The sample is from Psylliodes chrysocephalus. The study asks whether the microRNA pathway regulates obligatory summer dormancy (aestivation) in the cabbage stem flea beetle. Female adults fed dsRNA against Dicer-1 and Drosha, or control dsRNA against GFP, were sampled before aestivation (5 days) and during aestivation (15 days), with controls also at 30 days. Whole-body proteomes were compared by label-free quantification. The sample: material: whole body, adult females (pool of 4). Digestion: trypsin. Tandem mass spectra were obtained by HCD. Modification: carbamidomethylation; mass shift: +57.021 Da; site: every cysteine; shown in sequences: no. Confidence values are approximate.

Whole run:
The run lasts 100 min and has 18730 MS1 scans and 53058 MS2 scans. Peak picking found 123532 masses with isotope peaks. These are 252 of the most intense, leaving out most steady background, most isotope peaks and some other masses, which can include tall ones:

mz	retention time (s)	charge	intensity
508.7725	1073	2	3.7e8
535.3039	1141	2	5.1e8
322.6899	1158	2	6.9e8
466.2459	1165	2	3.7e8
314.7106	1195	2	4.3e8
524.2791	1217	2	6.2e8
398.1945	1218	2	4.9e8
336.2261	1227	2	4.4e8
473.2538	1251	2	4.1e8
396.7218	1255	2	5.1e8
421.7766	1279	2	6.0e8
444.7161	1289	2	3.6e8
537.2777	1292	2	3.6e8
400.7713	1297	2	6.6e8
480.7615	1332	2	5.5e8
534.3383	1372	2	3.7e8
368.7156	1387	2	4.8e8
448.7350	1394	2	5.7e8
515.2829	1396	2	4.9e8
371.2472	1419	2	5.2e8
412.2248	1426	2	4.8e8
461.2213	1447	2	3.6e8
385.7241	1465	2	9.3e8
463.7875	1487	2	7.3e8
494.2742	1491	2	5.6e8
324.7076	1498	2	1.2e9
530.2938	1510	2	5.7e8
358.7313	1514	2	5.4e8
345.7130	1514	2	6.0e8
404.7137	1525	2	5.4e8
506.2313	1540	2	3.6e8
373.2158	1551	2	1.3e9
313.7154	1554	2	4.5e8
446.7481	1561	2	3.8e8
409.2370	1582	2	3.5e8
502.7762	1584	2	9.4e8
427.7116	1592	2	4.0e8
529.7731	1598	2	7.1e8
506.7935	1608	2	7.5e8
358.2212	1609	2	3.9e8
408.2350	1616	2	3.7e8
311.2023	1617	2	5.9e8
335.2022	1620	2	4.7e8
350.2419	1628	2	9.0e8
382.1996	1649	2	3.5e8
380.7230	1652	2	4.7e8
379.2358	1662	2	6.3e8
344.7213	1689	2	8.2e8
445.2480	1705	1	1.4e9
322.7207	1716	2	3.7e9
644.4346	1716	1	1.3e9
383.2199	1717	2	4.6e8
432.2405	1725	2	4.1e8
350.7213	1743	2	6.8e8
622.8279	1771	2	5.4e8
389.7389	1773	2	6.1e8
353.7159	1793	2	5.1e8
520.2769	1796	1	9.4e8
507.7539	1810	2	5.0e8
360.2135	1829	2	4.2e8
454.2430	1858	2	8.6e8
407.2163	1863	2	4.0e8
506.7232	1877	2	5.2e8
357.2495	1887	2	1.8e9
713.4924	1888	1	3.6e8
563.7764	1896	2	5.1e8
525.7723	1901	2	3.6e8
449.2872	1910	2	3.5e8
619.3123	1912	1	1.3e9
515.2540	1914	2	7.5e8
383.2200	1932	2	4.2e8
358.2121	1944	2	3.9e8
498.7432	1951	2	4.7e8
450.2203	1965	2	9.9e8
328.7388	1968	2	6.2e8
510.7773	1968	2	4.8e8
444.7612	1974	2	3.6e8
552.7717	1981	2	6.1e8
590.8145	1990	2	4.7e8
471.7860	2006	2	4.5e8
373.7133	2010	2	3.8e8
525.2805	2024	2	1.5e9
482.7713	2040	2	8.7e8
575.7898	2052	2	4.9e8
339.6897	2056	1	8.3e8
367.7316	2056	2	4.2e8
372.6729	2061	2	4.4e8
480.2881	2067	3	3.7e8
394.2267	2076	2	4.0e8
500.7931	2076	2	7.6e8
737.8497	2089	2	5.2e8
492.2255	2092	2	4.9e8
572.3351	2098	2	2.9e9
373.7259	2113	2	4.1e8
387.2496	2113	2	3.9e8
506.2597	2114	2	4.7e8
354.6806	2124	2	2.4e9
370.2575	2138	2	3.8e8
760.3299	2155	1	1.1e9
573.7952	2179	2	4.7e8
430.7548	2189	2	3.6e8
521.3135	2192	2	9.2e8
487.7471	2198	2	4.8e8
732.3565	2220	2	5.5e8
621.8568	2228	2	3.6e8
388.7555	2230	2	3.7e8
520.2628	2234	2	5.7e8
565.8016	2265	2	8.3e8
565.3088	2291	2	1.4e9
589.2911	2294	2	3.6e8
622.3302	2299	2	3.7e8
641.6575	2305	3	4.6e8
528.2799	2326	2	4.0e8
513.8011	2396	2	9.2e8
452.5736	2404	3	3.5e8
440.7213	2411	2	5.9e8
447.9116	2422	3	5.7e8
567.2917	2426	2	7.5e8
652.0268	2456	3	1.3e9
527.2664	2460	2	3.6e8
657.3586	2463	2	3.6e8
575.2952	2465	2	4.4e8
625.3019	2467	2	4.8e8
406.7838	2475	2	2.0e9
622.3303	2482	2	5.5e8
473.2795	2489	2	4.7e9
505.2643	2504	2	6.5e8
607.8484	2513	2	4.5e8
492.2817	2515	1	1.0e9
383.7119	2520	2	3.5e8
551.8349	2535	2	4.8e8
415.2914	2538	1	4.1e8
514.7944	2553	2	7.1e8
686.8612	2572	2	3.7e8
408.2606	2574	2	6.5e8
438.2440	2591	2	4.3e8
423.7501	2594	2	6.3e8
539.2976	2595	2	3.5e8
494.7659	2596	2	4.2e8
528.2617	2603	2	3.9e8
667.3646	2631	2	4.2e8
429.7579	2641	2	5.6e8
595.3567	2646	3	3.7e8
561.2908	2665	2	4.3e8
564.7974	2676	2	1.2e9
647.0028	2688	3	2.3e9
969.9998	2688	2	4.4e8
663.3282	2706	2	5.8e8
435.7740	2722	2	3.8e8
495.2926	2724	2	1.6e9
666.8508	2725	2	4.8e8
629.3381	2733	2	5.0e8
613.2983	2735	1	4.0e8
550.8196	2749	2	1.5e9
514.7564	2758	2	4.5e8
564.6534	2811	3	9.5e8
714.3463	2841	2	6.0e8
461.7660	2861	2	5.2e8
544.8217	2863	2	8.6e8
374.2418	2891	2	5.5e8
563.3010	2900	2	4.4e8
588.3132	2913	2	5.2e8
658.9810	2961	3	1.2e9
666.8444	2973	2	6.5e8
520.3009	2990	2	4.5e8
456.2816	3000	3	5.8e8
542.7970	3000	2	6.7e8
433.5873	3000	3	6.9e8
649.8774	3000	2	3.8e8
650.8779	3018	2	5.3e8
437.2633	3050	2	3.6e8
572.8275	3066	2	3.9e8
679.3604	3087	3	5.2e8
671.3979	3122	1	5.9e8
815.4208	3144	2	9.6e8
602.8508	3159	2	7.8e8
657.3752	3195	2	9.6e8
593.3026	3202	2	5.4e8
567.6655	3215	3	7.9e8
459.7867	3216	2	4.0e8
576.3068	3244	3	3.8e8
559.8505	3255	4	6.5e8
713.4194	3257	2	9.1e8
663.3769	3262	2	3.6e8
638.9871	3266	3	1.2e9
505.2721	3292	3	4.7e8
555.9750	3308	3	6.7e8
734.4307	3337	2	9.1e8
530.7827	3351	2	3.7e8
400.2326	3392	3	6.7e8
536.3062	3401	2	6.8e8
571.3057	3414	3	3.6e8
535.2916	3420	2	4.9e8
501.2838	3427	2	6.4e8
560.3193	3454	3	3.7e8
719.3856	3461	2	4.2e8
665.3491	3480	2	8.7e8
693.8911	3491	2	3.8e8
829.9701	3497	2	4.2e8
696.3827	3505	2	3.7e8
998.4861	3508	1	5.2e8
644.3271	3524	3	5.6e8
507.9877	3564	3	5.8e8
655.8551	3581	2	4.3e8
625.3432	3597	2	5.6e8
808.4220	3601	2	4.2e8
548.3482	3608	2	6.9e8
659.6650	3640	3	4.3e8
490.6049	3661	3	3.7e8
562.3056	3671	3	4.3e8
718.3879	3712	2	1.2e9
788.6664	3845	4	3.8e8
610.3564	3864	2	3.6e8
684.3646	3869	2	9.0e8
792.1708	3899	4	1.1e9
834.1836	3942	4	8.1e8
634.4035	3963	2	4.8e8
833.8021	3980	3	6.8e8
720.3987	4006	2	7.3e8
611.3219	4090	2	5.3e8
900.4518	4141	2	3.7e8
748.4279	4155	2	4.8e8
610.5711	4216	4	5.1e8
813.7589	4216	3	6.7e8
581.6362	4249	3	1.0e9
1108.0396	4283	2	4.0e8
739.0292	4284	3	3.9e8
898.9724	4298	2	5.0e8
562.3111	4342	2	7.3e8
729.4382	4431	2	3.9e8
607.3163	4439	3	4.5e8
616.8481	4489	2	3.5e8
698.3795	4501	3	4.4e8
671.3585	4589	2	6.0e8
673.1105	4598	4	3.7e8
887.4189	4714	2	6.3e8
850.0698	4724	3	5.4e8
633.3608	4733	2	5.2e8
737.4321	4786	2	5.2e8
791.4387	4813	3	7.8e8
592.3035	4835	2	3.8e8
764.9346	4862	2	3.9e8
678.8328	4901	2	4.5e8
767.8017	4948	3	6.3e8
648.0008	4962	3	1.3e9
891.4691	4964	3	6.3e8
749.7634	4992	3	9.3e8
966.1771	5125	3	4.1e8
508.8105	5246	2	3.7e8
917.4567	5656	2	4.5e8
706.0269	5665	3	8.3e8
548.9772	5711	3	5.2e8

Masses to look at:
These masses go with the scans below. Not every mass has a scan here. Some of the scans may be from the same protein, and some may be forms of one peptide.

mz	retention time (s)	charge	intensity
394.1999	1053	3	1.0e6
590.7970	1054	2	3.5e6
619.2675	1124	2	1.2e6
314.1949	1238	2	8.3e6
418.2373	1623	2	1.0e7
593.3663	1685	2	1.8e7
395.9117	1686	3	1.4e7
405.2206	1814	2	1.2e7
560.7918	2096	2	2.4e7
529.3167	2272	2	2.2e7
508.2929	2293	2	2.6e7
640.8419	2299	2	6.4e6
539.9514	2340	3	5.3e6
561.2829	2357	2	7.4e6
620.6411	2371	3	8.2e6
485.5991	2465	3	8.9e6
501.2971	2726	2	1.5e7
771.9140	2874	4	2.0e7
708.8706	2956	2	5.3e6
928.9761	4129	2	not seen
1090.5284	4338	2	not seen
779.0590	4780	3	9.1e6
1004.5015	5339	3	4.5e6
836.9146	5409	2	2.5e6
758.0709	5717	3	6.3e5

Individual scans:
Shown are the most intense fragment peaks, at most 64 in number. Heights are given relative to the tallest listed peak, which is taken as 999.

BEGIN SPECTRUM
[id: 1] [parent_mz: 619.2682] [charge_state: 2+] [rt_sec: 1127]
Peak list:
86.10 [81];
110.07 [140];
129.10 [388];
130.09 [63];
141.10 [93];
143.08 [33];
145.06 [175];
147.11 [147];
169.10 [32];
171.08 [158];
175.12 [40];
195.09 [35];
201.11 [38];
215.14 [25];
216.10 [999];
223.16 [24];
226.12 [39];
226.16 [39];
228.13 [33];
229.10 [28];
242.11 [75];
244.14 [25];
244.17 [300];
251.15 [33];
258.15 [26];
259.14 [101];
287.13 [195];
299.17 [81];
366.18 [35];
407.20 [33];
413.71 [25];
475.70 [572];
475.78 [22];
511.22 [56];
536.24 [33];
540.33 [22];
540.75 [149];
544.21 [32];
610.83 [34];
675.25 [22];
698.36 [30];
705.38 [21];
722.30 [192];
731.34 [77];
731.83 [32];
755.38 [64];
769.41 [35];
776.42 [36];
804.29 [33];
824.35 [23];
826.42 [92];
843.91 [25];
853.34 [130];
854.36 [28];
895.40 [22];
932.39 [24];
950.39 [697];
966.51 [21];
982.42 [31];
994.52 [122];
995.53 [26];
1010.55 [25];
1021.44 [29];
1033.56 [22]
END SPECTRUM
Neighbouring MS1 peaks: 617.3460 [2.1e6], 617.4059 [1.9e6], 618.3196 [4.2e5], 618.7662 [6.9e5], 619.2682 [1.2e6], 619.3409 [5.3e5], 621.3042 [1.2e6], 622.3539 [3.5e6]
Annotation: y1 +K = 147.11, y3 +ME = 407.20, y4 +E = 536.24, y6 +GE = 722.30, y7 +M = 853.34, y8 +P = 950.39, y8 2+ = 475.70, y9 +A = 1021.44, y9 2+ = 511.22, b2 +SG = 145.06, b3 +A = 216.10, b4 +A = 287.13, y1-H2O = 129.10, y1-NH3 = 130.09, y2-H2O = 258.15, y8-H2O = 932.39, b5-H2O = 366.18, a4 = 259.14, internal AP-CO = 141.10, internal AA = 143.08, internal AP = 169.10, internal PM-CO = 201.11, internal PM = 229.10, internal PMGEE = 544.21, internal PMGEEM = 675.25
Ranked matches:
1) SGAAPMGEEMEK as its M+1 isotope, almost certain, 99%
Protein: Firefly luciferase (PSYICH_LOCUS1123, A0A9P0G7H3)

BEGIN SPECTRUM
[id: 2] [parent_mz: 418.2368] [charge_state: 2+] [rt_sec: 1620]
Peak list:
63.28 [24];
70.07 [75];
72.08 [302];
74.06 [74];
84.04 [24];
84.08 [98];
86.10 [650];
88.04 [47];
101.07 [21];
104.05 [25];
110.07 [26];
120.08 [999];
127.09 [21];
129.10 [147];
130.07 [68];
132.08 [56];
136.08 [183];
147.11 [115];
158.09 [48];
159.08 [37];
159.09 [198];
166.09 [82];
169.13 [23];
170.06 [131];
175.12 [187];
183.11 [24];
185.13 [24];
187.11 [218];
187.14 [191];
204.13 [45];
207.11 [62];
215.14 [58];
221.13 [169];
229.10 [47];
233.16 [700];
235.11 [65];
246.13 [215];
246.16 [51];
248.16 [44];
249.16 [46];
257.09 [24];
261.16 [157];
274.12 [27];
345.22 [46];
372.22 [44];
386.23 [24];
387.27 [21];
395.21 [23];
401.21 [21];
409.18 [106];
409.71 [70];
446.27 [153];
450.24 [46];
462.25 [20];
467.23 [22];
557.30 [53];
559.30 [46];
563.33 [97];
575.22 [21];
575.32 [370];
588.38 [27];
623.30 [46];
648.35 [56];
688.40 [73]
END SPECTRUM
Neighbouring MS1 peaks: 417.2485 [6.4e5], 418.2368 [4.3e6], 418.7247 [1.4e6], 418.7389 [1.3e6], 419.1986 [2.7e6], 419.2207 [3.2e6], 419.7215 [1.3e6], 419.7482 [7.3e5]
Annotation: y1 +R = 175.12, y3 +GI = 345.22, y4 +T = 446.27, y5 +E = 575.32, y6 +L = 688.40, b2 +FL = 261.16, y1-NH3 = 158.09, y5-H2O = 557.30, a2 = 233.16, internal TG = 159.08, imm(T) = 74.06, imm(E-H2O) = 84.04, imm(L/I) = 86.10, imm(F) = 120.08
Ranked matches:
1) FLETGIR, highly likely, 90%
Protein: Dynamin-like GTPase OPA1, mitochondrial (PSYICH_LOCUS5779, A0A9P0GBF7)

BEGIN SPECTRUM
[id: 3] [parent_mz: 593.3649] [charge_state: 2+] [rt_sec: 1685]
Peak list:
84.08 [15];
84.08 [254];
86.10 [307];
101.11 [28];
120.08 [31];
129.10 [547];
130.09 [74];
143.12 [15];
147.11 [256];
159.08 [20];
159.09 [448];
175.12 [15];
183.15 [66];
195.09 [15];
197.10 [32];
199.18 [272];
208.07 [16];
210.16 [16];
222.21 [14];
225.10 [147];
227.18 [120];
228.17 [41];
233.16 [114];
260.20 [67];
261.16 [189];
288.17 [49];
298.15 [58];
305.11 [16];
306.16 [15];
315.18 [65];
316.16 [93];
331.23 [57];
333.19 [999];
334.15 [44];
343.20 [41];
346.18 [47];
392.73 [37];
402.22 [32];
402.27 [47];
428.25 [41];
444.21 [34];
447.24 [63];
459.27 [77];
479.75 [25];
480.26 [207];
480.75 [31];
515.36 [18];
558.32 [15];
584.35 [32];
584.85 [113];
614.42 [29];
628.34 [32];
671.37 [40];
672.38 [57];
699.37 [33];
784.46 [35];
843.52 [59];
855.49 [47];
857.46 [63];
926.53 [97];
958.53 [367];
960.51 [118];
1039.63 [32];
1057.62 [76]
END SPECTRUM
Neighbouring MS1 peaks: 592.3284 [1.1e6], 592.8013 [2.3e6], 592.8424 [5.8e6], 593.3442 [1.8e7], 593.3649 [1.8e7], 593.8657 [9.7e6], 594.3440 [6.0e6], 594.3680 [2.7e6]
Annotation: y1 +K = 147.11, y2 +I = 260.20, y3 +A = 331.23, y4 +A = 402.27, y5 +L = 515.36, y6 +V = 614.42, y8 +TQ = 843.52, y10 +VD = 1057.62, b2 +KV = 228.17, b3 +D = 343.20, b6 +TQV = 671.37, b7 +L = 784.46, b7 2+ = 392.73, b8 +A = 855.49, b8 2+ = 428.25, b9 +A = 926.53, y1-H2O = 129.10, y1-NH3 = 130.09, b2-H2O = 210.16, a1 = 101.11, precursor-NH3 2+ = 584.85, internal VDTQ = 444.21, imm(K-NH3) = 84.08, imm(L/I) = 86.10
Ranked matches:
1) KVDTQVLAAIK, almost certain, 99%
Protein: 60S ribosomal protein L6 (PSYICH_LOCUS9809, A0A9P0D5C6)

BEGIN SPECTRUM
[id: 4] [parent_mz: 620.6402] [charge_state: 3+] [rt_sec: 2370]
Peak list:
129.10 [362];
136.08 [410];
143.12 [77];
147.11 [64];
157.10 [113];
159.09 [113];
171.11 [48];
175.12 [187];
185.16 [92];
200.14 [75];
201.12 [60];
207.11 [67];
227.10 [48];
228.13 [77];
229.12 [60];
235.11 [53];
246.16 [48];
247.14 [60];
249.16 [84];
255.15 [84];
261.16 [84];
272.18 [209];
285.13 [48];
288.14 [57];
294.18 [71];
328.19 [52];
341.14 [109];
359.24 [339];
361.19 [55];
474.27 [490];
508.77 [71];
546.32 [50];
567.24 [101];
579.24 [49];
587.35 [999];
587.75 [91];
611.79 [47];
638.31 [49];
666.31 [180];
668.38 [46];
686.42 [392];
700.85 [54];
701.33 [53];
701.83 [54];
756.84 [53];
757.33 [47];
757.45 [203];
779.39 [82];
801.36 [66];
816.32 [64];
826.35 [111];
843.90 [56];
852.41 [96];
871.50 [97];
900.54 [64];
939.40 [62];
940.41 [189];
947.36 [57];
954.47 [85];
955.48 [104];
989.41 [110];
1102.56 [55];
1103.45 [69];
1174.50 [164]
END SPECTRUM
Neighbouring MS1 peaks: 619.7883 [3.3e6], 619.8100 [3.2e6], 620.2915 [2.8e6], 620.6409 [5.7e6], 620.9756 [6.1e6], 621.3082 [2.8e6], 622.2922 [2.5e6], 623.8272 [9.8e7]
Annotation: y1 +R = 175.12, y2 +A = 246.16, y3 +I = 359.24, y4 +D = 474.27, y5 +I = 587.35, y5 2+ = 294.18, y6 +V = 686.42, y7 +A = 757.45, y8 +N = 871.50, y12 2+ = 700.85, y15 2+ +MAT = 852.41, b2 +GV = 157.10, b3 +M = 288.14, b8 = 826.35, b9 +Y = 989.41, b10 +N = 1103.45, b11 +A = 1174.50, b11 2+ = 587.75, y15-NH3 2+ = 843.90, b11-NH3 2+ = 579.24, a2 = 129.10, internal AV-CO = 143.12, internal AV = 171.11, internal ID-CO = 201.12, internal ID = 229.12, internal VID = 328.19, imm(Y) = 136.08
Ranked matches:
1) GVMATHDNYNAVIDIAR, almost certain, 99%
Protein: Firefly luciferase (PSYICH_LOCUS1123, A0A9P0G7H3)

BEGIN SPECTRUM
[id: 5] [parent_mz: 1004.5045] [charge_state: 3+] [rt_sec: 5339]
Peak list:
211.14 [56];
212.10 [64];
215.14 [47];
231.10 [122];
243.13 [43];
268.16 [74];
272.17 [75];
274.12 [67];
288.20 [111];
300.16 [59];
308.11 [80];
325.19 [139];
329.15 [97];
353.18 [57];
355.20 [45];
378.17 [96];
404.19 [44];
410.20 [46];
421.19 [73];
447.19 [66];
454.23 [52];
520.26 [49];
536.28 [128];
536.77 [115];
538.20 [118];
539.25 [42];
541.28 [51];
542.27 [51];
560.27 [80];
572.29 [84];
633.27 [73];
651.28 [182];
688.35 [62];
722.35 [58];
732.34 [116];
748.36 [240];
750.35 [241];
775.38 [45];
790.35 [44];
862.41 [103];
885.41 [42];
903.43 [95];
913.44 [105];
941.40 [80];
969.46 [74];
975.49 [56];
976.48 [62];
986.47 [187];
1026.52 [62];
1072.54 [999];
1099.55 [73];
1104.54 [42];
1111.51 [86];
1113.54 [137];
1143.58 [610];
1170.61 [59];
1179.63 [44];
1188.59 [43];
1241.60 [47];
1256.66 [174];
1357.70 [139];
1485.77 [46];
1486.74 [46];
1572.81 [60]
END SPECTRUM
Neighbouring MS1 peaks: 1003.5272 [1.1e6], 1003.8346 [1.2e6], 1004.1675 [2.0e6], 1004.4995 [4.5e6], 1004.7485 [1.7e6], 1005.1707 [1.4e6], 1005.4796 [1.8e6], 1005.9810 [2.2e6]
Annotation: y2 +PR = 272.17, y4 +YT = 536.28, y6 +PD = 748.36, y7 +N = 862.41, y8 +L = 975.49, y9 +P = 1072.54, y9 2+ = 536.77, y10 +A = 1143.58, y10 2+ = 572.29, y11 +I = 1256.66, y12 +T = 1357.70, y14 +GA = 1485.77, y15 +S = 1572.81, b2 +TE = 231.10, b3 +F = 378.17, b4 +C = 538.20, b5 +I = 651.28, b6 +V = 750.35, b10 = 1104.54, b5-H2O = 633.27, b6-H2O = 732.34, a6 = 722.35, internal PL = 211.14, internal NP = 212.10, internal TI = 215.14, internal PVA = 268.16, internal CI = 274.12, internal FC = 308.11, internal PLN = 325.19, internal PVAS = 355.20, internal FCI = 421.19, internal FCIV = 520.26, internal PVASW = 541.28
Ranked matches:
1) TEFCIVPVASWFSGATIAPLNPDYTPR as its M+2 isotope, almost certain, 99%
Protein: Firefly luciferase (PSYICH_LOCUS1123, A0A9P0G7H3)

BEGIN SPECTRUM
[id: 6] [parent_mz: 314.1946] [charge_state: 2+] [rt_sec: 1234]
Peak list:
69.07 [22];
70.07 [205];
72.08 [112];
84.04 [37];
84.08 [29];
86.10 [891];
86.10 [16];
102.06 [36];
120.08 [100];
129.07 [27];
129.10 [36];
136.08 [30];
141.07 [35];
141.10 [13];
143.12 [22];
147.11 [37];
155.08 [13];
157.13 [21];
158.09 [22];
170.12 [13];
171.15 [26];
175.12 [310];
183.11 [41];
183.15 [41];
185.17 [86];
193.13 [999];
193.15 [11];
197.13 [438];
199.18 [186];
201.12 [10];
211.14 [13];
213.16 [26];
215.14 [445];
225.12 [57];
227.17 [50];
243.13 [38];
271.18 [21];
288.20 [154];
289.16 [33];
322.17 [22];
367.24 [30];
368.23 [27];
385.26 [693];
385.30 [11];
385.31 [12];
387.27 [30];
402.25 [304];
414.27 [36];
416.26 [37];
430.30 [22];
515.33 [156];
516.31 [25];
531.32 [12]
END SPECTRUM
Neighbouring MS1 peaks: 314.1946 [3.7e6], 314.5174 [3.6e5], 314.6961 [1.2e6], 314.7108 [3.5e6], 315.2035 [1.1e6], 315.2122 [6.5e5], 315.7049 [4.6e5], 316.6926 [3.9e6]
Annotation: none
Ranked matches: not identified

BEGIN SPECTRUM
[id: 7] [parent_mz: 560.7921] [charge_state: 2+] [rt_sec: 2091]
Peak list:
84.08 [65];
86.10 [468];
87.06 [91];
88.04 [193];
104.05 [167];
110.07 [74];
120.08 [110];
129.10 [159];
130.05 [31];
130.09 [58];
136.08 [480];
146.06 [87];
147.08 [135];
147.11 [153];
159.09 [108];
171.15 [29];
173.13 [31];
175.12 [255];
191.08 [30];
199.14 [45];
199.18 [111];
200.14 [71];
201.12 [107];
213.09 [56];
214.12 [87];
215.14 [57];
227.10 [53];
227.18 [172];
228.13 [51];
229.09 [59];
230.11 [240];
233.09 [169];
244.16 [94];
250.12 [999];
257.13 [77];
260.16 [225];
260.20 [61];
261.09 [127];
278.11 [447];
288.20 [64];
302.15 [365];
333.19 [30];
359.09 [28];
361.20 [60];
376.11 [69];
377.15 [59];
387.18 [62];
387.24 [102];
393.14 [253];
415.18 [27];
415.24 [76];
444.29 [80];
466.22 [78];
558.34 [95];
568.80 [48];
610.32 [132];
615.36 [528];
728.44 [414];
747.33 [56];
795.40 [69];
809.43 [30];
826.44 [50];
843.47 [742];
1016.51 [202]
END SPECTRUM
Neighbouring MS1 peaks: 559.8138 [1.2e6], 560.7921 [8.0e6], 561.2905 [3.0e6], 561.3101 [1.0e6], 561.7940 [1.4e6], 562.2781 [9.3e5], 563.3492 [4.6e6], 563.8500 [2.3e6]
Annotation: y1 +R = 175.12, y2 +L = 288.20, y4 +GV = 444.29, y5 +N = 558.34, y6 +G = 615.36, y7 +L = 728.44, y8 +D = 843.47, b2 +NY = 278.11, b3 +D = 393.14, y8-NH3 = 826.44, b2-NH3 = 261.09, b3-NH3 = 376.11, a1 = 87.06, a2 = 250.12, internal GNG = 229.09, imm(L/I) = 86.10, imm(D) = 88.04, imm(Y) = 136.08
Ranked matches:
1) NYDLGNGVLR, almost certain, 99%
Protein: 60S ribosomal protein L6 (PSYICH_LOCUS9809, A0A9P0D5C6)

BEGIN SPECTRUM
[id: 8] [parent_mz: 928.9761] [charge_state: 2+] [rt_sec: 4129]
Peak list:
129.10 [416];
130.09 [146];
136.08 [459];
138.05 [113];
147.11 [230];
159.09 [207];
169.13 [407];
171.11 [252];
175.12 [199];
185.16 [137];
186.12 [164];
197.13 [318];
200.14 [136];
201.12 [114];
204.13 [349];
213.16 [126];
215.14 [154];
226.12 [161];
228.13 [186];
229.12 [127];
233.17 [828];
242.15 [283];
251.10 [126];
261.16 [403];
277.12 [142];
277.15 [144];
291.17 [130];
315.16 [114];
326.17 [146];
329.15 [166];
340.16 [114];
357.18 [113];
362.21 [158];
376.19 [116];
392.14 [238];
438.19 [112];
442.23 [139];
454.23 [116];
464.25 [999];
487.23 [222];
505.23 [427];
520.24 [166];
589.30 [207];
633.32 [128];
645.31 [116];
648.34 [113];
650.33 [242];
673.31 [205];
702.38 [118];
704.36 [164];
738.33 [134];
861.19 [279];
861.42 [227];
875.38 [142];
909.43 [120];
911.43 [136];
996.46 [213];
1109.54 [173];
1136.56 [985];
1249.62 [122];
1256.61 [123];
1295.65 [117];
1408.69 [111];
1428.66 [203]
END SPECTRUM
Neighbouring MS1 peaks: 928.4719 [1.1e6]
Annotation: none
Ranked matches: unidentified

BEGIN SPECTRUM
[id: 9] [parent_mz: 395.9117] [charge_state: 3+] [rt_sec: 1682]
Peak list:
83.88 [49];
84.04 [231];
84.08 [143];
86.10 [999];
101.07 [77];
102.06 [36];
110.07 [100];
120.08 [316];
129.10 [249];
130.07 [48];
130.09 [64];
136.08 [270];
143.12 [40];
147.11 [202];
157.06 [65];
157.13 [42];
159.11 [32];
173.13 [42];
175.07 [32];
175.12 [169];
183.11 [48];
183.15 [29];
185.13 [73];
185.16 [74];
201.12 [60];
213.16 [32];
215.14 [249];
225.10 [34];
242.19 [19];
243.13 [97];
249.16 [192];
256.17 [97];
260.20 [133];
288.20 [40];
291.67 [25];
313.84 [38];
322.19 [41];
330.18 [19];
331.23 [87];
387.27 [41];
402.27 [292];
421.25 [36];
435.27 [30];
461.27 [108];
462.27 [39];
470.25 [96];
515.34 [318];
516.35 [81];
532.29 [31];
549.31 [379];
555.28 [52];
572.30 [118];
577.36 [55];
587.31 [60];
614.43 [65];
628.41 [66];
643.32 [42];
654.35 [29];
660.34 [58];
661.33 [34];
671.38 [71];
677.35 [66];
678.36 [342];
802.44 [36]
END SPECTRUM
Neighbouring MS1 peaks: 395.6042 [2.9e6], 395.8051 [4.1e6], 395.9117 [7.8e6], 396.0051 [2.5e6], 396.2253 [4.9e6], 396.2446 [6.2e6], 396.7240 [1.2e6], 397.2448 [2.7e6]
Same neutral mass as scan 3, in a different charge state and at about the same time. Recurring here: that scan's b6, y1, y2, y3, y4 and y6.
Annotation: y1 +K = 147.11, y2 +I = 260.20, y3 +A = 331.23, y4 +A = 402.27, y6 +VL = 614.43, b5 = 572.30, b6 +V = 671.38, y1-H2O = 129.10, y1-NH3 = 130.09, y2-H2O = 242.19, b5-NH3 = 555.28, b6-NH3 = 654.35, internal LAA = 256.17, imm(Q-NH3) = 84.04, imm(K-NH3) = 84.08, imm(L/I) = 86.10, imm(Q) = 101.07
Ranked matches:
1) KVDTQVLAAIK, almost certain, 99%
Protein: 60S ribosomal protein L6 (PSYICH_LOCUS9809, A0A9P0D5C6)

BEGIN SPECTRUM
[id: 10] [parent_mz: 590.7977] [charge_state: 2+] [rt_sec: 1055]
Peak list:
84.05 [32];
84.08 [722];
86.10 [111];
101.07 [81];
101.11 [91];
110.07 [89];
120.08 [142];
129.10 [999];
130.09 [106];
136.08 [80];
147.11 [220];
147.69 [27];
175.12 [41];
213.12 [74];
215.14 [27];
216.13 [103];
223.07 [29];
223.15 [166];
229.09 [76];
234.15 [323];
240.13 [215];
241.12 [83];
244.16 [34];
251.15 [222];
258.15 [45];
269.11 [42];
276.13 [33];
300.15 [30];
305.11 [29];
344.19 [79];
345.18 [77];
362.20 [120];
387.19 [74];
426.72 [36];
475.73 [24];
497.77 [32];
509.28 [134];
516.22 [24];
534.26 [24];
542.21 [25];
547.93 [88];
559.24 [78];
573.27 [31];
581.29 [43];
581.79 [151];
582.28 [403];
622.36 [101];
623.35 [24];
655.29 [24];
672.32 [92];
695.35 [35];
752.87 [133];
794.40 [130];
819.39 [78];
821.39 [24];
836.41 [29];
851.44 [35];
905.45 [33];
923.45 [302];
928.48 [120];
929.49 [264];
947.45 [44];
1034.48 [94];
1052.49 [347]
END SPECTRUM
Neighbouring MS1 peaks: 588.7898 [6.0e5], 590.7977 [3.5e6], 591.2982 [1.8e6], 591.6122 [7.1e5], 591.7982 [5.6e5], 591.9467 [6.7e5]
Annotation: y1 +K = 147.11, y2 +S = 234.15, y3 +Q = 362.20, y4 +F = 509.28, y5 +I = 622.36, y7 +GD = 794.40, y8 +E = 923.45, y9 +E = 1052.49, b2 +KE = 258.15, b3 +E = 387.19, b5 +GD = 559.24, b6 +I = 672.32, b7 +F = 819.39, b8 +Q = 947.45, b9 +S = 1034.48, y1-H2O = 129.10, y1-NH3 = 130.09, y2-H2O = 216.13, y3-H2O = 344.19, y3-NH3 = 345.18, y8-H2O = 905.45, b2-H2O = 240.13, b2-NH3 = 241.12, b5-NH3 = 542.21, b6-NH3 = 655.29, a1 = 101.11, precursor-H2O 2+ = 581.79, precursor-NH3 2+ = 582.28, internal FQ = 276.13, imm(E-H2O) = 84.05, imm(K-NH3) = 84.08, imm(L/I) = 86.10, imm(Q) = 101.07, imm(F) = 120.08
Ranked matches:
1) KEEGDIFQSK, almost certain, 99%
Protein: 60S ribosomal protein L6 (PSYICH_LOCUS9809, A0A9P0D5C6)

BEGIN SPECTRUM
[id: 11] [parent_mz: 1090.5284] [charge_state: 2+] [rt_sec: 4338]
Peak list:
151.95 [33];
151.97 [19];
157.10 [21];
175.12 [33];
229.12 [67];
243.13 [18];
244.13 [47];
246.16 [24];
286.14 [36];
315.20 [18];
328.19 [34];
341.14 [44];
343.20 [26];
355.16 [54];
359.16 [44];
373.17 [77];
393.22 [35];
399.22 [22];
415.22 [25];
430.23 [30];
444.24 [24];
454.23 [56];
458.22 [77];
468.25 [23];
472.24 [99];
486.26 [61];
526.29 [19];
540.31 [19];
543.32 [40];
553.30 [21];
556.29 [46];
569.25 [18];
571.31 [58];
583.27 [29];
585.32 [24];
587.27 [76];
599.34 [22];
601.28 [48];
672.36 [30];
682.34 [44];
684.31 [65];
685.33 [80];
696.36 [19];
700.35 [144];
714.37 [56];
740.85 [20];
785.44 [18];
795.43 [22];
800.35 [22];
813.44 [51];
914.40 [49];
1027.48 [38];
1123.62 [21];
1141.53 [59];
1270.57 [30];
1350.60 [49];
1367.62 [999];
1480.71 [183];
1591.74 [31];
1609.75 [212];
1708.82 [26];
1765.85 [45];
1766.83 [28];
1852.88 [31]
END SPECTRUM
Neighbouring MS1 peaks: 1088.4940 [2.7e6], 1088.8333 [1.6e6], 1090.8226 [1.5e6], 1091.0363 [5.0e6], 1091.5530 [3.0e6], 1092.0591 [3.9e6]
Annotation: y1 +R = 175.12, y2 +A = 246.16, y3 +F = 393.22, y4 +Y = 556.29, y5 +E = 685.33, y6 +D = 800.35, y7 +N = 914.40, y8 +L = 1027.48, y9 +N = 1141.53, y10 +E = 1270.57, y11 +P = 1367.62, y11 2+ = 684.31, y12 +L = 1480.71, y12 2+ = 740.85, y13 +E = 1609.75, y14 +V = 1708.82, y15 +G = 1765.85, y16 +S = 1852.88, b2 +ID = 229.12, b3 +V = 328.19, b4 +S = 415.22, b5 +G = 472.24, b6 +V = 571.31, b7 +E = 700.35, b8 +L = 813.44, y11-NH3 = 1350.60, y13-H2O = 1591.74, b5-H2O = 454.23, b6-H2O = 553.30, b7-H2O = 682.34, b8-H2O = 795.43, a5 = 444.24, a6 = 543.32, a7 = 672.36, a8 = 785.44, internal GV = 157.10, internal EL = 243.13, internal VSG = 244.13, internal GVE = 286.14, internal PEN = 341.14, internal VSGV = 343.20, internal DVSG = 359.16, internal SGVE = 373.17, internal GVEL = 399.22
Ranked matches:
1) IDVSGVELPENLNDEYFAR, almost certain, 99%
Protein: 60S ribosomal protein L6 (PSYICH_LOCUS9809, A0A9P0D5C6)

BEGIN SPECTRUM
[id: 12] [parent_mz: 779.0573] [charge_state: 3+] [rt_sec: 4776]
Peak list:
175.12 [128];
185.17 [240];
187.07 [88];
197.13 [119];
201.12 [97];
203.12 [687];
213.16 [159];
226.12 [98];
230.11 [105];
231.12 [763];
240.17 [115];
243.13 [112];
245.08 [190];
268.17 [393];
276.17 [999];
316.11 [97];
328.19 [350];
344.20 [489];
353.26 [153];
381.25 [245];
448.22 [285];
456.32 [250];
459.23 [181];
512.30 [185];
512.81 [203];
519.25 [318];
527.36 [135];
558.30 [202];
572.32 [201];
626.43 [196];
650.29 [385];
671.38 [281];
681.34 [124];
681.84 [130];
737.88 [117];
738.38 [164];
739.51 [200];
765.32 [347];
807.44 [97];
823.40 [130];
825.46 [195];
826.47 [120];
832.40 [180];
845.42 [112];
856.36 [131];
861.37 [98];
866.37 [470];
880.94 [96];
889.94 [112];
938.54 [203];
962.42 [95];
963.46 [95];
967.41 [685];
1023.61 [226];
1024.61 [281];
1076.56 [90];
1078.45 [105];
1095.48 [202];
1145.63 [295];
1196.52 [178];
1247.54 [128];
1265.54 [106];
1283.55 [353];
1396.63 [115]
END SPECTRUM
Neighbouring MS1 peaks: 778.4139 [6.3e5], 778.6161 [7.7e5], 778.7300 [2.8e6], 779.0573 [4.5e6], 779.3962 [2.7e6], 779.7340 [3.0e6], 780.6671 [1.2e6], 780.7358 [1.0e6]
Annotation: y1 +R = 175.12, y2 +T = 276.17, y4 +GD = 448.22, y5 +A = 519.25, y6 +M = 650.29, y7 +D = 765.32, y8 +T = 866.37, y9 +T = 967.41, y10 +Q = 1095.48, y11 +T = 1196.52, y12 +S = 1283.55, y13 +I = 1396.63, y16 2+ +PGI = 832.40, b2 +MV = 231.12, b3 +L = 344.20, b5 +VD = 558.30, b6 +L = 671.38, b8 +PG = 825.46, b9 +I = 938.54, y10-NH3 = 1078.45, y12-H2O = 1265.54, y16-H2O 2+ = 823.40, b8-H2O = 807.44, a2 = 203.12, internal VL-CO = 185.17, internal IS = 201.12, internal VL = 213.16, internal TQ = 230.11, internal LPG = 268.17, internal LVD = 328.19, internal LPGI = 381.25
Ranked matches:
1) MVLVDLPGIISTQTTDMAGDTR as its M+1 isotope, highly likely, 90%
Protein: Dynamin-like GTPase OPA1, mitochondrial (PSYICH_LOCUS5779, A0A9P0GBF7)

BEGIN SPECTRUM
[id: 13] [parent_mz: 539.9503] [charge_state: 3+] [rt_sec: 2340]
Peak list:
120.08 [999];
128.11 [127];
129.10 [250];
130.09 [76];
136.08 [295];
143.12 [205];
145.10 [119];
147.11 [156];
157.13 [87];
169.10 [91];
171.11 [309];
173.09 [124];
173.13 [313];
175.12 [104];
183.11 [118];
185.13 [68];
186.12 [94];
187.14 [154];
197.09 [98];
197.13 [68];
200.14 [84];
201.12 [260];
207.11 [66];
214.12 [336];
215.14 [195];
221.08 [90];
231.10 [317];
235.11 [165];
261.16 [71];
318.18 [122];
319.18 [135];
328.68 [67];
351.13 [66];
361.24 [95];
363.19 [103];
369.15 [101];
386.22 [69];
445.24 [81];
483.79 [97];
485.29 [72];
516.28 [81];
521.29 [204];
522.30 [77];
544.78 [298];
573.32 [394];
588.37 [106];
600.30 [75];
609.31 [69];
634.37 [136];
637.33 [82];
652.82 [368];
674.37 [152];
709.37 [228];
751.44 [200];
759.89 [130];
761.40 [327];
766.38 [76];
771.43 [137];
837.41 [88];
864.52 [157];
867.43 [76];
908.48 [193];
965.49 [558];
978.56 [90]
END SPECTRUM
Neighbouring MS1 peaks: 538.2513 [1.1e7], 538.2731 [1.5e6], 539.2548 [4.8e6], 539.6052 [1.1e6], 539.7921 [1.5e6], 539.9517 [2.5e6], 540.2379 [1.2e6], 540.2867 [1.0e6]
Annotation: y1 +R = 175.12, y4 +AQF = 521.29, y5 +I = 634.37, y6 +H = 771.43, y6 2+ = 386.22, y8 2+ +PY = 516.28, y9 2+ +G = 544.78, y10 2+ +E = 609.31, y11 2+ +S = 652.82, y12 2+ +L = 709.37, y13 2+ +T = 759.89, b2 +VT = 201.12, y10-H2O 2+ = 600.30, b2-H2O = 183.11, a2 = 173.13, imm(F) = 120.08, imm(Y) = 136.08
Ranked matches:
1) VTLSEGPYHIAQFR, almost certain, 99%
Protein: Dynamin-like GTPase OPA1, mitochondrial (PSYICH_LOCUS5779, A0A9P0GBF7)
Likely co-fragmented peptide: VNLYQVTLK, 2+, precursor 539.32. Ions: y1 = 147.11, b2 = 214.12, y3 = 361.24, y5 = 588.37, y6 = 751.44, y7 = 864.52, y8 = 978.56

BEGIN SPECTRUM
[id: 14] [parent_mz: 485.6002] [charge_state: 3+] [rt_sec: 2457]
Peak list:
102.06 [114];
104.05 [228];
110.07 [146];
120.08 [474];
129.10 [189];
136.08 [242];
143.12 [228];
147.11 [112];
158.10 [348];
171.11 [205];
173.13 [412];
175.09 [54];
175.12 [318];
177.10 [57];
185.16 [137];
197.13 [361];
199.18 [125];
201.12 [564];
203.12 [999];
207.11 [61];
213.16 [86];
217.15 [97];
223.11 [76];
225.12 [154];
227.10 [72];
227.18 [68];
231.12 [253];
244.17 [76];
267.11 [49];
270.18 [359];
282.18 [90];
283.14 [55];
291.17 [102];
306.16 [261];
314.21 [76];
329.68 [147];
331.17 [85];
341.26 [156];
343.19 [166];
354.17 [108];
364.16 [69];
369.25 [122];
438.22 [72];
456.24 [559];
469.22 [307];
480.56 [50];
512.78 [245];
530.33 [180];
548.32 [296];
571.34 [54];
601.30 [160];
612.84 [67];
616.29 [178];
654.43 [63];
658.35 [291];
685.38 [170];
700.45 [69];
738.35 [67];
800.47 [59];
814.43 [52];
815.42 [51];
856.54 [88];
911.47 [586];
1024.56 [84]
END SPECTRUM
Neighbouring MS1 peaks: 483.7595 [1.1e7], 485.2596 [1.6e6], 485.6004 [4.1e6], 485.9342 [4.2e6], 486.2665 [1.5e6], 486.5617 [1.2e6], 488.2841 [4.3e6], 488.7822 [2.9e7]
Annotation: y1 +R = 175.12, y4 +PYI = 548.32, y5 +H = 685.38, y5 2+ = 343.19, y6 +E = 814.43, y7 +P = 911.47, y7 2+ = 456.24, y8 +L = 1024.56, y8 2+ = 512.78, y10 2+ +SI = 612.84, b2 +MV = 231.12, a2 = 203.12, internal SIL = 314.21, internal PEH = 364.16, imm(E) = 102.06, imm(M) = 104.05, imm(H) = 110.07, imm(Y) = 136.08
Ranked matches:
1) MVSILPEHPYIR, almost certain, 99%
Protein: Firefly luciferase (PSYICH_LOCUS1123, A0A9P0G7H3)

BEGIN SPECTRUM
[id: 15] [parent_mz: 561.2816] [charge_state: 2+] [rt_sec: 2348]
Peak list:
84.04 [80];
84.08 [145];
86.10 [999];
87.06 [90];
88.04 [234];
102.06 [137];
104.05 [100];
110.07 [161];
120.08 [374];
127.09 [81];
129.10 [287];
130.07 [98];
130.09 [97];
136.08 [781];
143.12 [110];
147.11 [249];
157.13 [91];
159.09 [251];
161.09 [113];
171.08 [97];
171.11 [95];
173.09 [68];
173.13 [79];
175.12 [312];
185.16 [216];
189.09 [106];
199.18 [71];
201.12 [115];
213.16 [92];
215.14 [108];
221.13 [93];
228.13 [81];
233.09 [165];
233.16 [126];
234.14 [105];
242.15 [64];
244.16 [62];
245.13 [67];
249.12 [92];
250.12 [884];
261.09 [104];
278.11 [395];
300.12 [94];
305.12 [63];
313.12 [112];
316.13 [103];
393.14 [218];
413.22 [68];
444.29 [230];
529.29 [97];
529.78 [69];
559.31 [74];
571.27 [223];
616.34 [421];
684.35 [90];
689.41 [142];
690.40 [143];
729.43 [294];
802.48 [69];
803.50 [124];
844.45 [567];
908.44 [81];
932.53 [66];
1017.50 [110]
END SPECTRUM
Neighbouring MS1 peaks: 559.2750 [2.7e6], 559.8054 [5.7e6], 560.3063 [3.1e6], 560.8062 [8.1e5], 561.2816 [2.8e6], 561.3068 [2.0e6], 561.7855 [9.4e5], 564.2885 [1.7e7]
Relative to scan 7, the neutral mass is about 0.98 Da heavier. The peaks in common include scan 7's b2, b3, y1 and y4. Shifted by that mass: scan 7's y5 to 559.31, y6 to 616.34, y7 to 729.43, y8 to 844.45.
Annotation: y1 +R = 175.12, y4 +GVL = 444.29, y5 +N(+0.98) = 559.31, y6 +G = 616.34, y7 +L = 729.43, y8 +D = 844.45, b2 +NY = 278.11, b3 +D = 393.14, b2-NH3 = 261.09, a1 = 87.06, a2 = 250.12, internal LG-CO = 143.12, internal LG = 171.11, internal VL-CO = 185.16, internal VL = 213.16, imm(L/I) = 86.10, imm(D) = 88.04, imm(Y) = 136.08
Ranked matches:
1) NYDLGN(+0.98)GVLR, almost certain, 99%
Protein: 60S ribosomal protein L6 (PSYICH_LOCUS9809, A0A9P0D5C6)

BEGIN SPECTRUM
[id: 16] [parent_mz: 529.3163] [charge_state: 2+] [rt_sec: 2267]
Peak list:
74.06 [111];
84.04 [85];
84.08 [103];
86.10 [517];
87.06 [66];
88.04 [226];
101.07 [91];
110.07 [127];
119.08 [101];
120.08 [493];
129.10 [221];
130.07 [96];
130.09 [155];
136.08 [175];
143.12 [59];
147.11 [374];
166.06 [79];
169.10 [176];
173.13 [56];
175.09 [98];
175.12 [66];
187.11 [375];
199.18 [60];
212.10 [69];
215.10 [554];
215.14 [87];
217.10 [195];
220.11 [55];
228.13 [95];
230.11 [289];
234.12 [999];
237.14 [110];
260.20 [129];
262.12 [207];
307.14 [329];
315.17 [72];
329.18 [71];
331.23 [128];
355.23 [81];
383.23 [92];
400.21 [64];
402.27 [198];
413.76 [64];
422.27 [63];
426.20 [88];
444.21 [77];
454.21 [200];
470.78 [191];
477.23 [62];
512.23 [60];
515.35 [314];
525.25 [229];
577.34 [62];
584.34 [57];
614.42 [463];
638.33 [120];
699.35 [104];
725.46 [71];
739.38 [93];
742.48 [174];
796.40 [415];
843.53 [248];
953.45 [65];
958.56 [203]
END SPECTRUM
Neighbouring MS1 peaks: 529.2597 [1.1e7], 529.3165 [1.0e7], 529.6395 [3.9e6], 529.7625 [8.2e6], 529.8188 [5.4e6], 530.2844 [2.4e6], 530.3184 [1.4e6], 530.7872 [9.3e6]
Relative to scan 9, this peptide measures about 128.10 Da lighter. Shared peaks include scan 9's y1, y2, y3, y4 and y6. Shifted by that mass: scan 9's b5 to 444.21 (b4 here).
Annotation: y1 +K = 147.11, y2 +I = 260.20, y3 +A = 331.23, y4 +A = 402.27, y5 +L = 515.35, y6 +V = 614.42, y7 +Q = 742.48, y8 +T = 843.53, y8 2+ = 422.27, y9 +D = 958.56, b2 +VD = 215.10, b4 +TQ = 444.21, y1-H2O = 129.10, y1-NH3 = 130.09, y7-NH3 = 725.46, y8-NH3 2+ = 413.76, y9-H2O 2+ = 470.78, b4-H2O = 426.20, a2 = 187.11, internal TQV = 329.18, internal VLAA = 355.23, imm(T) = 74.06, imm(Q-NH3) = 84.04, imm(K-NH3) = 84.08, imm(L/I) = 86.10, imm(D) = 88.04, imm(Q) = 101.07
Ranked matches:
1) VDTQVLAAIK, almost certain, 99%
Protein: 60S ribosomal protein L6 (PSYICH_LOCUS9809, A0A9P0D5C6)
Likely co-fragmented peptide: NFGTLAFCK, 2+, precursor 529.26. Ions: b2 = 262.12, y2 = 307.14, y3 = 454.21, y4 = 525.25, y5 = 638.33, y6 = 739.38, y7 = 796.40

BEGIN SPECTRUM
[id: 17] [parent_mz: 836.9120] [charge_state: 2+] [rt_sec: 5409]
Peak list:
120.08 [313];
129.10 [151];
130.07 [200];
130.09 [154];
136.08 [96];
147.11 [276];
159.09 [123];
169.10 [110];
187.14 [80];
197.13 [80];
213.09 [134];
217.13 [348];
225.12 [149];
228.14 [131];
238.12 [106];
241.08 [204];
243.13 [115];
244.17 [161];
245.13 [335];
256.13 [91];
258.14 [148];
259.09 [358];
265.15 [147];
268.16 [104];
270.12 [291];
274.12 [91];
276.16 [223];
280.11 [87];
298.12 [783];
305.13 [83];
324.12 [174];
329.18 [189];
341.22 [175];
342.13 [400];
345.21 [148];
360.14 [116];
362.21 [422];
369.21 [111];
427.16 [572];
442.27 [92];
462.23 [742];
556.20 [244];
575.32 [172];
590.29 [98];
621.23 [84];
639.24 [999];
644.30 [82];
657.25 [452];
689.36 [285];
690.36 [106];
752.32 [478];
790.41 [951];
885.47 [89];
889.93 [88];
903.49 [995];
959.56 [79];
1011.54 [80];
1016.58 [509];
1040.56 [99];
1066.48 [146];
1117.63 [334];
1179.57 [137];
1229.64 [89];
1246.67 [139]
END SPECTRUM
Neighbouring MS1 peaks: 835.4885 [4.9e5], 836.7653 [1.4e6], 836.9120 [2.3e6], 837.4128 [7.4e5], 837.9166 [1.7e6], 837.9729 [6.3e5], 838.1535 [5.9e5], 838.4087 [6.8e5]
Annotation: y1 +K = 147.11, y2 +E = 276.16, y3 +W = 462.23, y4 +I = 575.32, y5 +N = 689.36, y6 +T = 790.41, y7 +L = 903.49, y8 +L = 1016.58, y9 +T = 1117.63, y10 +E = 1246.67, b2 +(-17.03)-QW = 298.12, b3 +E = 427.16, b4 +E = 556.20, b5 +T = 657.25, y1-H2O = 129.10, y1-NH3 = 130.09, y2-H2O = 258.14, y10-NH3 = 1229.64, b2-H2O = 280.11, b5-H2O = 639.24, b6-H2O = 752.32, a2 = 270.12, internal NI = 228.14, internal EE-H2O = 241.08, internal EE = 259.09, internal LTN = 329.18, internal EET-H2O = 342.13, internal EET = 360.14, internal LLTN = 442.27, imm(W) = 159.09
Ranked matches:
1) (-17.03)-QWEETLLTNIWEK, almost certain, 99%
Protein: Dynamin-like GTPase OPA1, mitochondrial (PSYICH_LOCUS5779, A0A9P0GBF7)

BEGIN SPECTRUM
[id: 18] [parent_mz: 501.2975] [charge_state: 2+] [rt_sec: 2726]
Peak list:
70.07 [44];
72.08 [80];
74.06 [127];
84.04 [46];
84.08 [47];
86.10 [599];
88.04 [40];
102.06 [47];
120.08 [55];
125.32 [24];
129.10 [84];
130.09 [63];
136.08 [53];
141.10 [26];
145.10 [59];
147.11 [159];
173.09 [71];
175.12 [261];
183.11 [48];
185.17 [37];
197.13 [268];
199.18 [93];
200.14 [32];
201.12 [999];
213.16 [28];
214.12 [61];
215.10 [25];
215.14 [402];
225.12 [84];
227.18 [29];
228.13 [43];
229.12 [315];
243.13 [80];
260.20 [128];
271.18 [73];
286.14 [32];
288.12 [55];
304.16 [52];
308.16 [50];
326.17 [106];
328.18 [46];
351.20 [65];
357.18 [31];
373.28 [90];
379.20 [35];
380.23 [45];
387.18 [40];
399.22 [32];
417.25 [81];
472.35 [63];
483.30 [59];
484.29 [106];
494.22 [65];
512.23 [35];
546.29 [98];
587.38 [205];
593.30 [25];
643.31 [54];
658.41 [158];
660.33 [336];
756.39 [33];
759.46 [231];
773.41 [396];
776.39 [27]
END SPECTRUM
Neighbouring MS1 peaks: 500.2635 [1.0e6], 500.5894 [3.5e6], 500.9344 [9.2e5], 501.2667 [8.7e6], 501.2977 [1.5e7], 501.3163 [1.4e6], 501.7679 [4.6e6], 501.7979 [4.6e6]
Annotation: y1 +K = 147.11, y2 +L = 260.20, y3 +L = 373.28, y4 +V = 472.35, y5 +D = 587.38, y6 +A = 658.41, y7 +T = 759.46, y7 2+ = 380.23, b2 +EL = 243.13, y1-H2O = 129.10, y1-NH3 = 130.09, b2-H2O = 225.12, b3-H2O = 326.17, b5-H2O = 512.23, a1 = 102.06, a2 = 215.14, internal ADV = 286.14, internal TAD = 288.12, internal DVL = 328.18, internal ADVL = 399.22, imm(V) = 72.08, imm(T) = 74.06, imm(E-H2O) = 84.04, imm(K-NH3) = 84.08, imm(L/I) = 86.10, imm(D) = 88.04
Ranked matches:
1) ELTADVLLK, almost certain, 99%
Protein: Firefly luciferase (PSYICH_LOCUS1123, A0A9P0G7H3)

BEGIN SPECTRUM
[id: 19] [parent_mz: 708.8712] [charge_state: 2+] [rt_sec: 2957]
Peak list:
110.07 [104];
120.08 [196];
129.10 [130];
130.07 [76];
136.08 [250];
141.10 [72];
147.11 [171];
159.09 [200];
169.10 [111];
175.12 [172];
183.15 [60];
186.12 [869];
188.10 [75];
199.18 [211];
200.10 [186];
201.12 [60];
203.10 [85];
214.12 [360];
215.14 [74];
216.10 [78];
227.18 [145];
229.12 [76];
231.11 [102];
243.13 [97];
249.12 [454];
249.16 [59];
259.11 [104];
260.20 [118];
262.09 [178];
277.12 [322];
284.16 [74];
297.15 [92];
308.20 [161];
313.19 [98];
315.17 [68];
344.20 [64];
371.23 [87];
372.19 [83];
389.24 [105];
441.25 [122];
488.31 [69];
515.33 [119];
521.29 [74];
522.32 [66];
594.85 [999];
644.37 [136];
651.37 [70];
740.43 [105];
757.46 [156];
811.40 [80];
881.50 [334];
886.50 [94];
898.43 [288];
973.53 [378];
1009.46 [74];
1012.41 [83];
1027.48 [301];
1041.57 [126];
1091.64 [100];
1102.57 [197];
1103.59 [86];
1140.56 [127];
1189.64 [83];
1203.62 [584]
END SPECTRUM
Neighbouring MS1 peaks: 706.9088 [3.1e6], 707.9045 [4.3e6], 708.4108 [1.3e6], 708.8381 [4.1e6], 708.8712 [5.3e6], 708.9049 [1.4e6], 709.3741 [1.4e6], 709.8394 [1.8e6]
Annotation: y1 +R = 175.12, y4 +QLV = 515.33, y5 +E = 644.37, y6 +I = 757.46, y7 +E = 886.50, y8 +S = 973.53, y9 +E = 1102.57, y10 +T = 1203.62, b2 +NV = 214.12, b3 +T = 315.17, y6-NH3 = 740.43, b3-H2O = 297.15, a2 = 186.12
Ranked matches:
1) NVTESEIEQLVR, almost certain, 99%
Protein: Firefly luciferase (PSYICH_LOCUS1123, A0A9P0G7H3)
Likely co-fragmented peptide: EFIESCYVELK, 2+, precursor 708.84. Ions: y1 = 147.11, y2 = 260.20, b2 = 277.12, y3 = 389.24, y4 = 488.31, y5 = 651.37, y6 = 811.40, y7 = 898.43, y8 = 1027.48, y9 = 1140.56

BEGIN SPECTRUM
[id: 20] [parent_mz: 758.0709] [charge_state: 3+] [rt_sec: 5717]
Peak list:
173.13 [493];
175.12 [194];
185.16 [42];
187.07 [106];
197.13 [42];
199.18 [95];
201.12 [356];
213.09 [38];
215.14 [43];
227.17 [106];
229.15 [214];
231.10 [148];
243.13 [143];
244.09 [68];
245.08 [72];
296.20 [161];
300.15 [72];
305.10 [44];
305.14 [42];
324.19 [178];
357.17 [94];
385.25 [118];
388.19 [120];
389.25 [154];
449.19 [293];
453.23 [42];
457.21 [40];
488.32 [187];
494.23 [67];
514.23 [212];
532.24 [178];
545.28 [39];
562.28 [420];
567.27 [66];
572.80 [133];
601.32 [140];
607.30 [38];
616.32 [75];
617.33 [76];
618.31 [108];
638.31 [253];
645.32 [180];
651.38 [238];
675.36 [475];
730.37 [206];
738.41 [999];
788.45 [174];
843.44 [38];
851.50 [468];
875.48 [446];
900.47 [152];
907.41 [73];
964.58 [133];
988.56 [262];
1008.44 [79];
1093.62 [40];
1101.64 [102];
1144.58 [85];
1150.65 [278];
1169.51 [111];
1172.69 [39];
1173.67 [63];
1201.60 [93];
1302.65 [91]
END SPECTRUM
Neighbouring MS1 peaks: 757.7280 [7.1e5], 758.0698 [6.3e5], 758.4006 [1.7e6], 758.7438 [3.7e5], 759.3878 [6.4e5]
Annotation: y1 +R = 175.12, y3 +PI = 385.25, y4 +C = 545.28, y5 +A = 616.32, y6 +N = 730.37, y7 +I = 843.44, y8 +G = 900.47, y10 +PF = 1144.58, y10 2+ = 572.80, y11 +G = 1201.60, y11 2+ = 601.32, y12 +T = 1302.65, b3 +(-17.03)-QLY = 388.19, b5 +SG = 532.24, b6 +L = 645.32, y5-NH3 2+ = 300.15, y6-NH3 2+ = 357.17, b4-H2O = 457.21, b5-H2O = 514.23, a2 = 197.13, a6 = 617.33
Ranked matches:
1) (-17.03)-QLYSGLLLVTGPFGINACPIR, highly likely, 90%
Protein: 60S ribosomal protein L6 (PSYICH_LOCUS9809, A0A9P0D5C6)
Likely co-fragmented peptide: TVFSDELDTLGELISYVTLR, 3+, precursor 757.73. Ions: b2 = 201.12, y3 = 389.25, y4 = 488.32, y5 = 651.38, y6 = 738.41, y7 = 851.50, y8 = 964.58, b9 = 1008.44, y9 = 1093.62, y10 = 1150.65

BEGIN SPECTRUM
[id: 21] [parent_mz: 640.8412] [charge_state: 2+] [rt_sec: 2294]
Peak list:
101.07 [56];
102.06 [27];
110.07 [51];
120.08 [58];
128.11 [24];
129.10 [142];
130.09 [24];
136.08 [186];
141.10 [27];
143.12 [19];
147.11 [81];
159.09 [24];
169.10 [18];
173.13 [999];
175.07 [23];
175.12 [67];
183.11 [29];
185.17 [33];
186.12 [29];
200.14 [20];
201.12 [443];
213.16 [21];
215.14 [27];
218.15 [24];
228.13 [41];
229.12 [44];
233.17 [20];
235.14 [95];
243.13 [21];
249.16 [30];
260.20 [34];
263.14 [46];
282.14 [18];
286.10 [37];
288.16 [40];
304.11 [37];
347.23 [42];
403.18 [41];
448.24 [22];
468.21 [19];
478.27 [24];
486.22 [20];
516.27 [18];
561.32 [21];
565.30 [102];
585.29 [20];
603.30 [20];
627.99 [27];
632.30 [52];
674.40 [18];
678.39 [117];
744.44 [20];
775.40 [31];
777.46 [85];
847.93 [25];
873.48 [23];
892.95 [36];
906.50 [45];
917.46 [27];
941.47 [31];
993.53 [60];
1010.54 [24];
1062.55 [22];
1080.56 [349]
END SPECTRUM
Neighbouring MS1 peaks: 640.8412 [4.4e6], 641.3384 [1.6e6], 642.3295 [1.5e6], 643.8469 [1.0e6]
Annotation: y1 +K = 147.11, y3 +TV = 347.23, y4 +M = 478.27, y5 +S = 565.30, y6 +I = 678.39, y7 +V = 777.46, y8 +E = 906.50, y9 +S = 993.53, y10 +S = 1080.56, b2 +TV = 201.12, b3 +S = 288.16, b6 +SEV = 603.30, y1-H2O = 129.10, y1-NH3 = 130.09, y10-H2O = 1062.55, b2-H2O = 183.11, b5-H2O = 486.22, b6-H2O = 585.29, a2 = 173.13, internal SS = 175.07, internal VI-CO = 185.17, internal VI = 213.16, internal EV = 229.12, internal SSE-H2O = 286.10, internal SSE = 304.11, internal VSSE = 403.18, imm(E) = 102.06
Ranked matches:
1) TVSSEVISMTVK, almost certain, 99%
Protein: Dynamin-like GTPase OPA1, mitochondrial (PSYICH_LOCUS5779, A0A9P0GBF7)

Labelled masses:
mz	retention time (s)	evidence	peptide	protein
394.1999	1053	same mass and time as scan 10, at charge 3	KEEGDIFQSK	60S ribosomal protein L6 (A0A9P0D5C6)
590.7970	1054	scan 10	KEEGDIFQSK	60S ribosomal protein L6 (A0A9P0D5C6)
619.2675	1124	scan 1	SGAAPMGEEMEK as its M+1 isotope	Firefly luciferase (A0A9P0G7H3)
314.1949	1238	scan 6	unknown	-
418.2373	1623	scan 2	FLETGIR	Dynamin-like GTPase OPA1, mitochondrial (A0A9P0GBF7)
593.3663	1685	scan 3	KVDTQVLAAIK	60S ribosomal protein L6 (A0A9P0D5C6)
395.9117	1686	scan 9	KVDTQVLAAIK	60S ribosomal protein L6 (A0A9P0D5C6)
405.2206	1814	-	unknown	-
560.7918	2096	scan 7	NYDLGNGVLR	60S ribosomal protein L6 (A0A9P0D5C6)
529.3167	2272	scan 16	VDTQVLAAIK	60S ribosomal protein L6 (A0A9P0D5C6)
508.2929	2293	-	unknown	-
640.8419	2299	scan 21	TVSSEVISMTVK	Dynamin-like GTPase OPA1, mitochondrial (A0A9P0GBF7)
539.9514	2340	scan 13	VTLSEGPYHIAQFR	Dynamin-like GTPase OPA1, mitochondrial (A0A9P0GBF7)
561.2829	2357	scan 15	NYDLGN(+0.98)GVLR	60S ribosomal protein L6 (A0A9P0D5C6)
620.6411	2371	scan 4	GVMATHDNYNAVIDIAR	Firefly luciferase (A0A9P0G7H3)
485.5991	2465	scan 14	MVSILPEHPYIR	Firefly luciferase (A0A9P0G7H3)
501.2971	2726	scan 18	ELTADVLLK	Firefly luciferase (A0A9P0G7H3)
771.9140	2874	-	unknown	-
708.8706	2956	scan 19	NVTESEIEQLVR	Firefly luciferase (A0A9P0G7H3)
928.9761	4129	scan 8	unknown	-
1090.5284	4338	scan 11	IDVSGVELPENLNDEYFAR	60S ribosomal protein L6 (A0A9P0D5C6)
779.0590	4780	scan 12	MVLVDLPGIISTQTTDMAGDTR as its M+1 isotope	Dynamin-like GTPase OPA1, mitochondrial (A0A9P0GBF7)
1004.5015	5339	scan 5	TEFCIVPVASWFSGATIAPLNPDYTPR as its M+2 isotope	Firefly luciferase (A0A9P0G7H3)
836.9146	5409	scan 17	(-17.03)-QWEETLLTNIWEK	Dynamin-like GTPase OPA1, mitochondrial (A0A9P0GBF7)
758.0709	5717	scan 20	(-17.03)-QLYSGLLLVTGPFGINACPIR	60S ribosomal protein L6 (A0A9P0D5C6)

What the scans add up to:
- Scans 1, 4, 5, 14, 18 and 19: 6 peptides of Firefly luciferase (PSYICH_LOCUS1123, A0A9P0G7H3). These scans cover residues 47-55, 83-109, 133-144, 204-220, 313-324 and 490-501 of its 544 residues.
- Scans 2, 12, 13, 17 and 21: 5 peptides of Dynamin-like GTPase OPA1, mitochondrial (PSYICH_LOCUS5779, A0A9P0GBF7). These scans cover residues 340-353, 387-398, 405-426, 626-638 and 759-765 of its 970 residues.
- Scans 3, 7, 9, 10, 11, 15, 16 and 20: 6 peptides of 60S ribosomal protein L6 (PSYICH_LOCUS9809, A0A9P0D5C6). These scans cover residues 25-34, 139-159, 173-191, 199-208 and 224-234 of its 263 residues.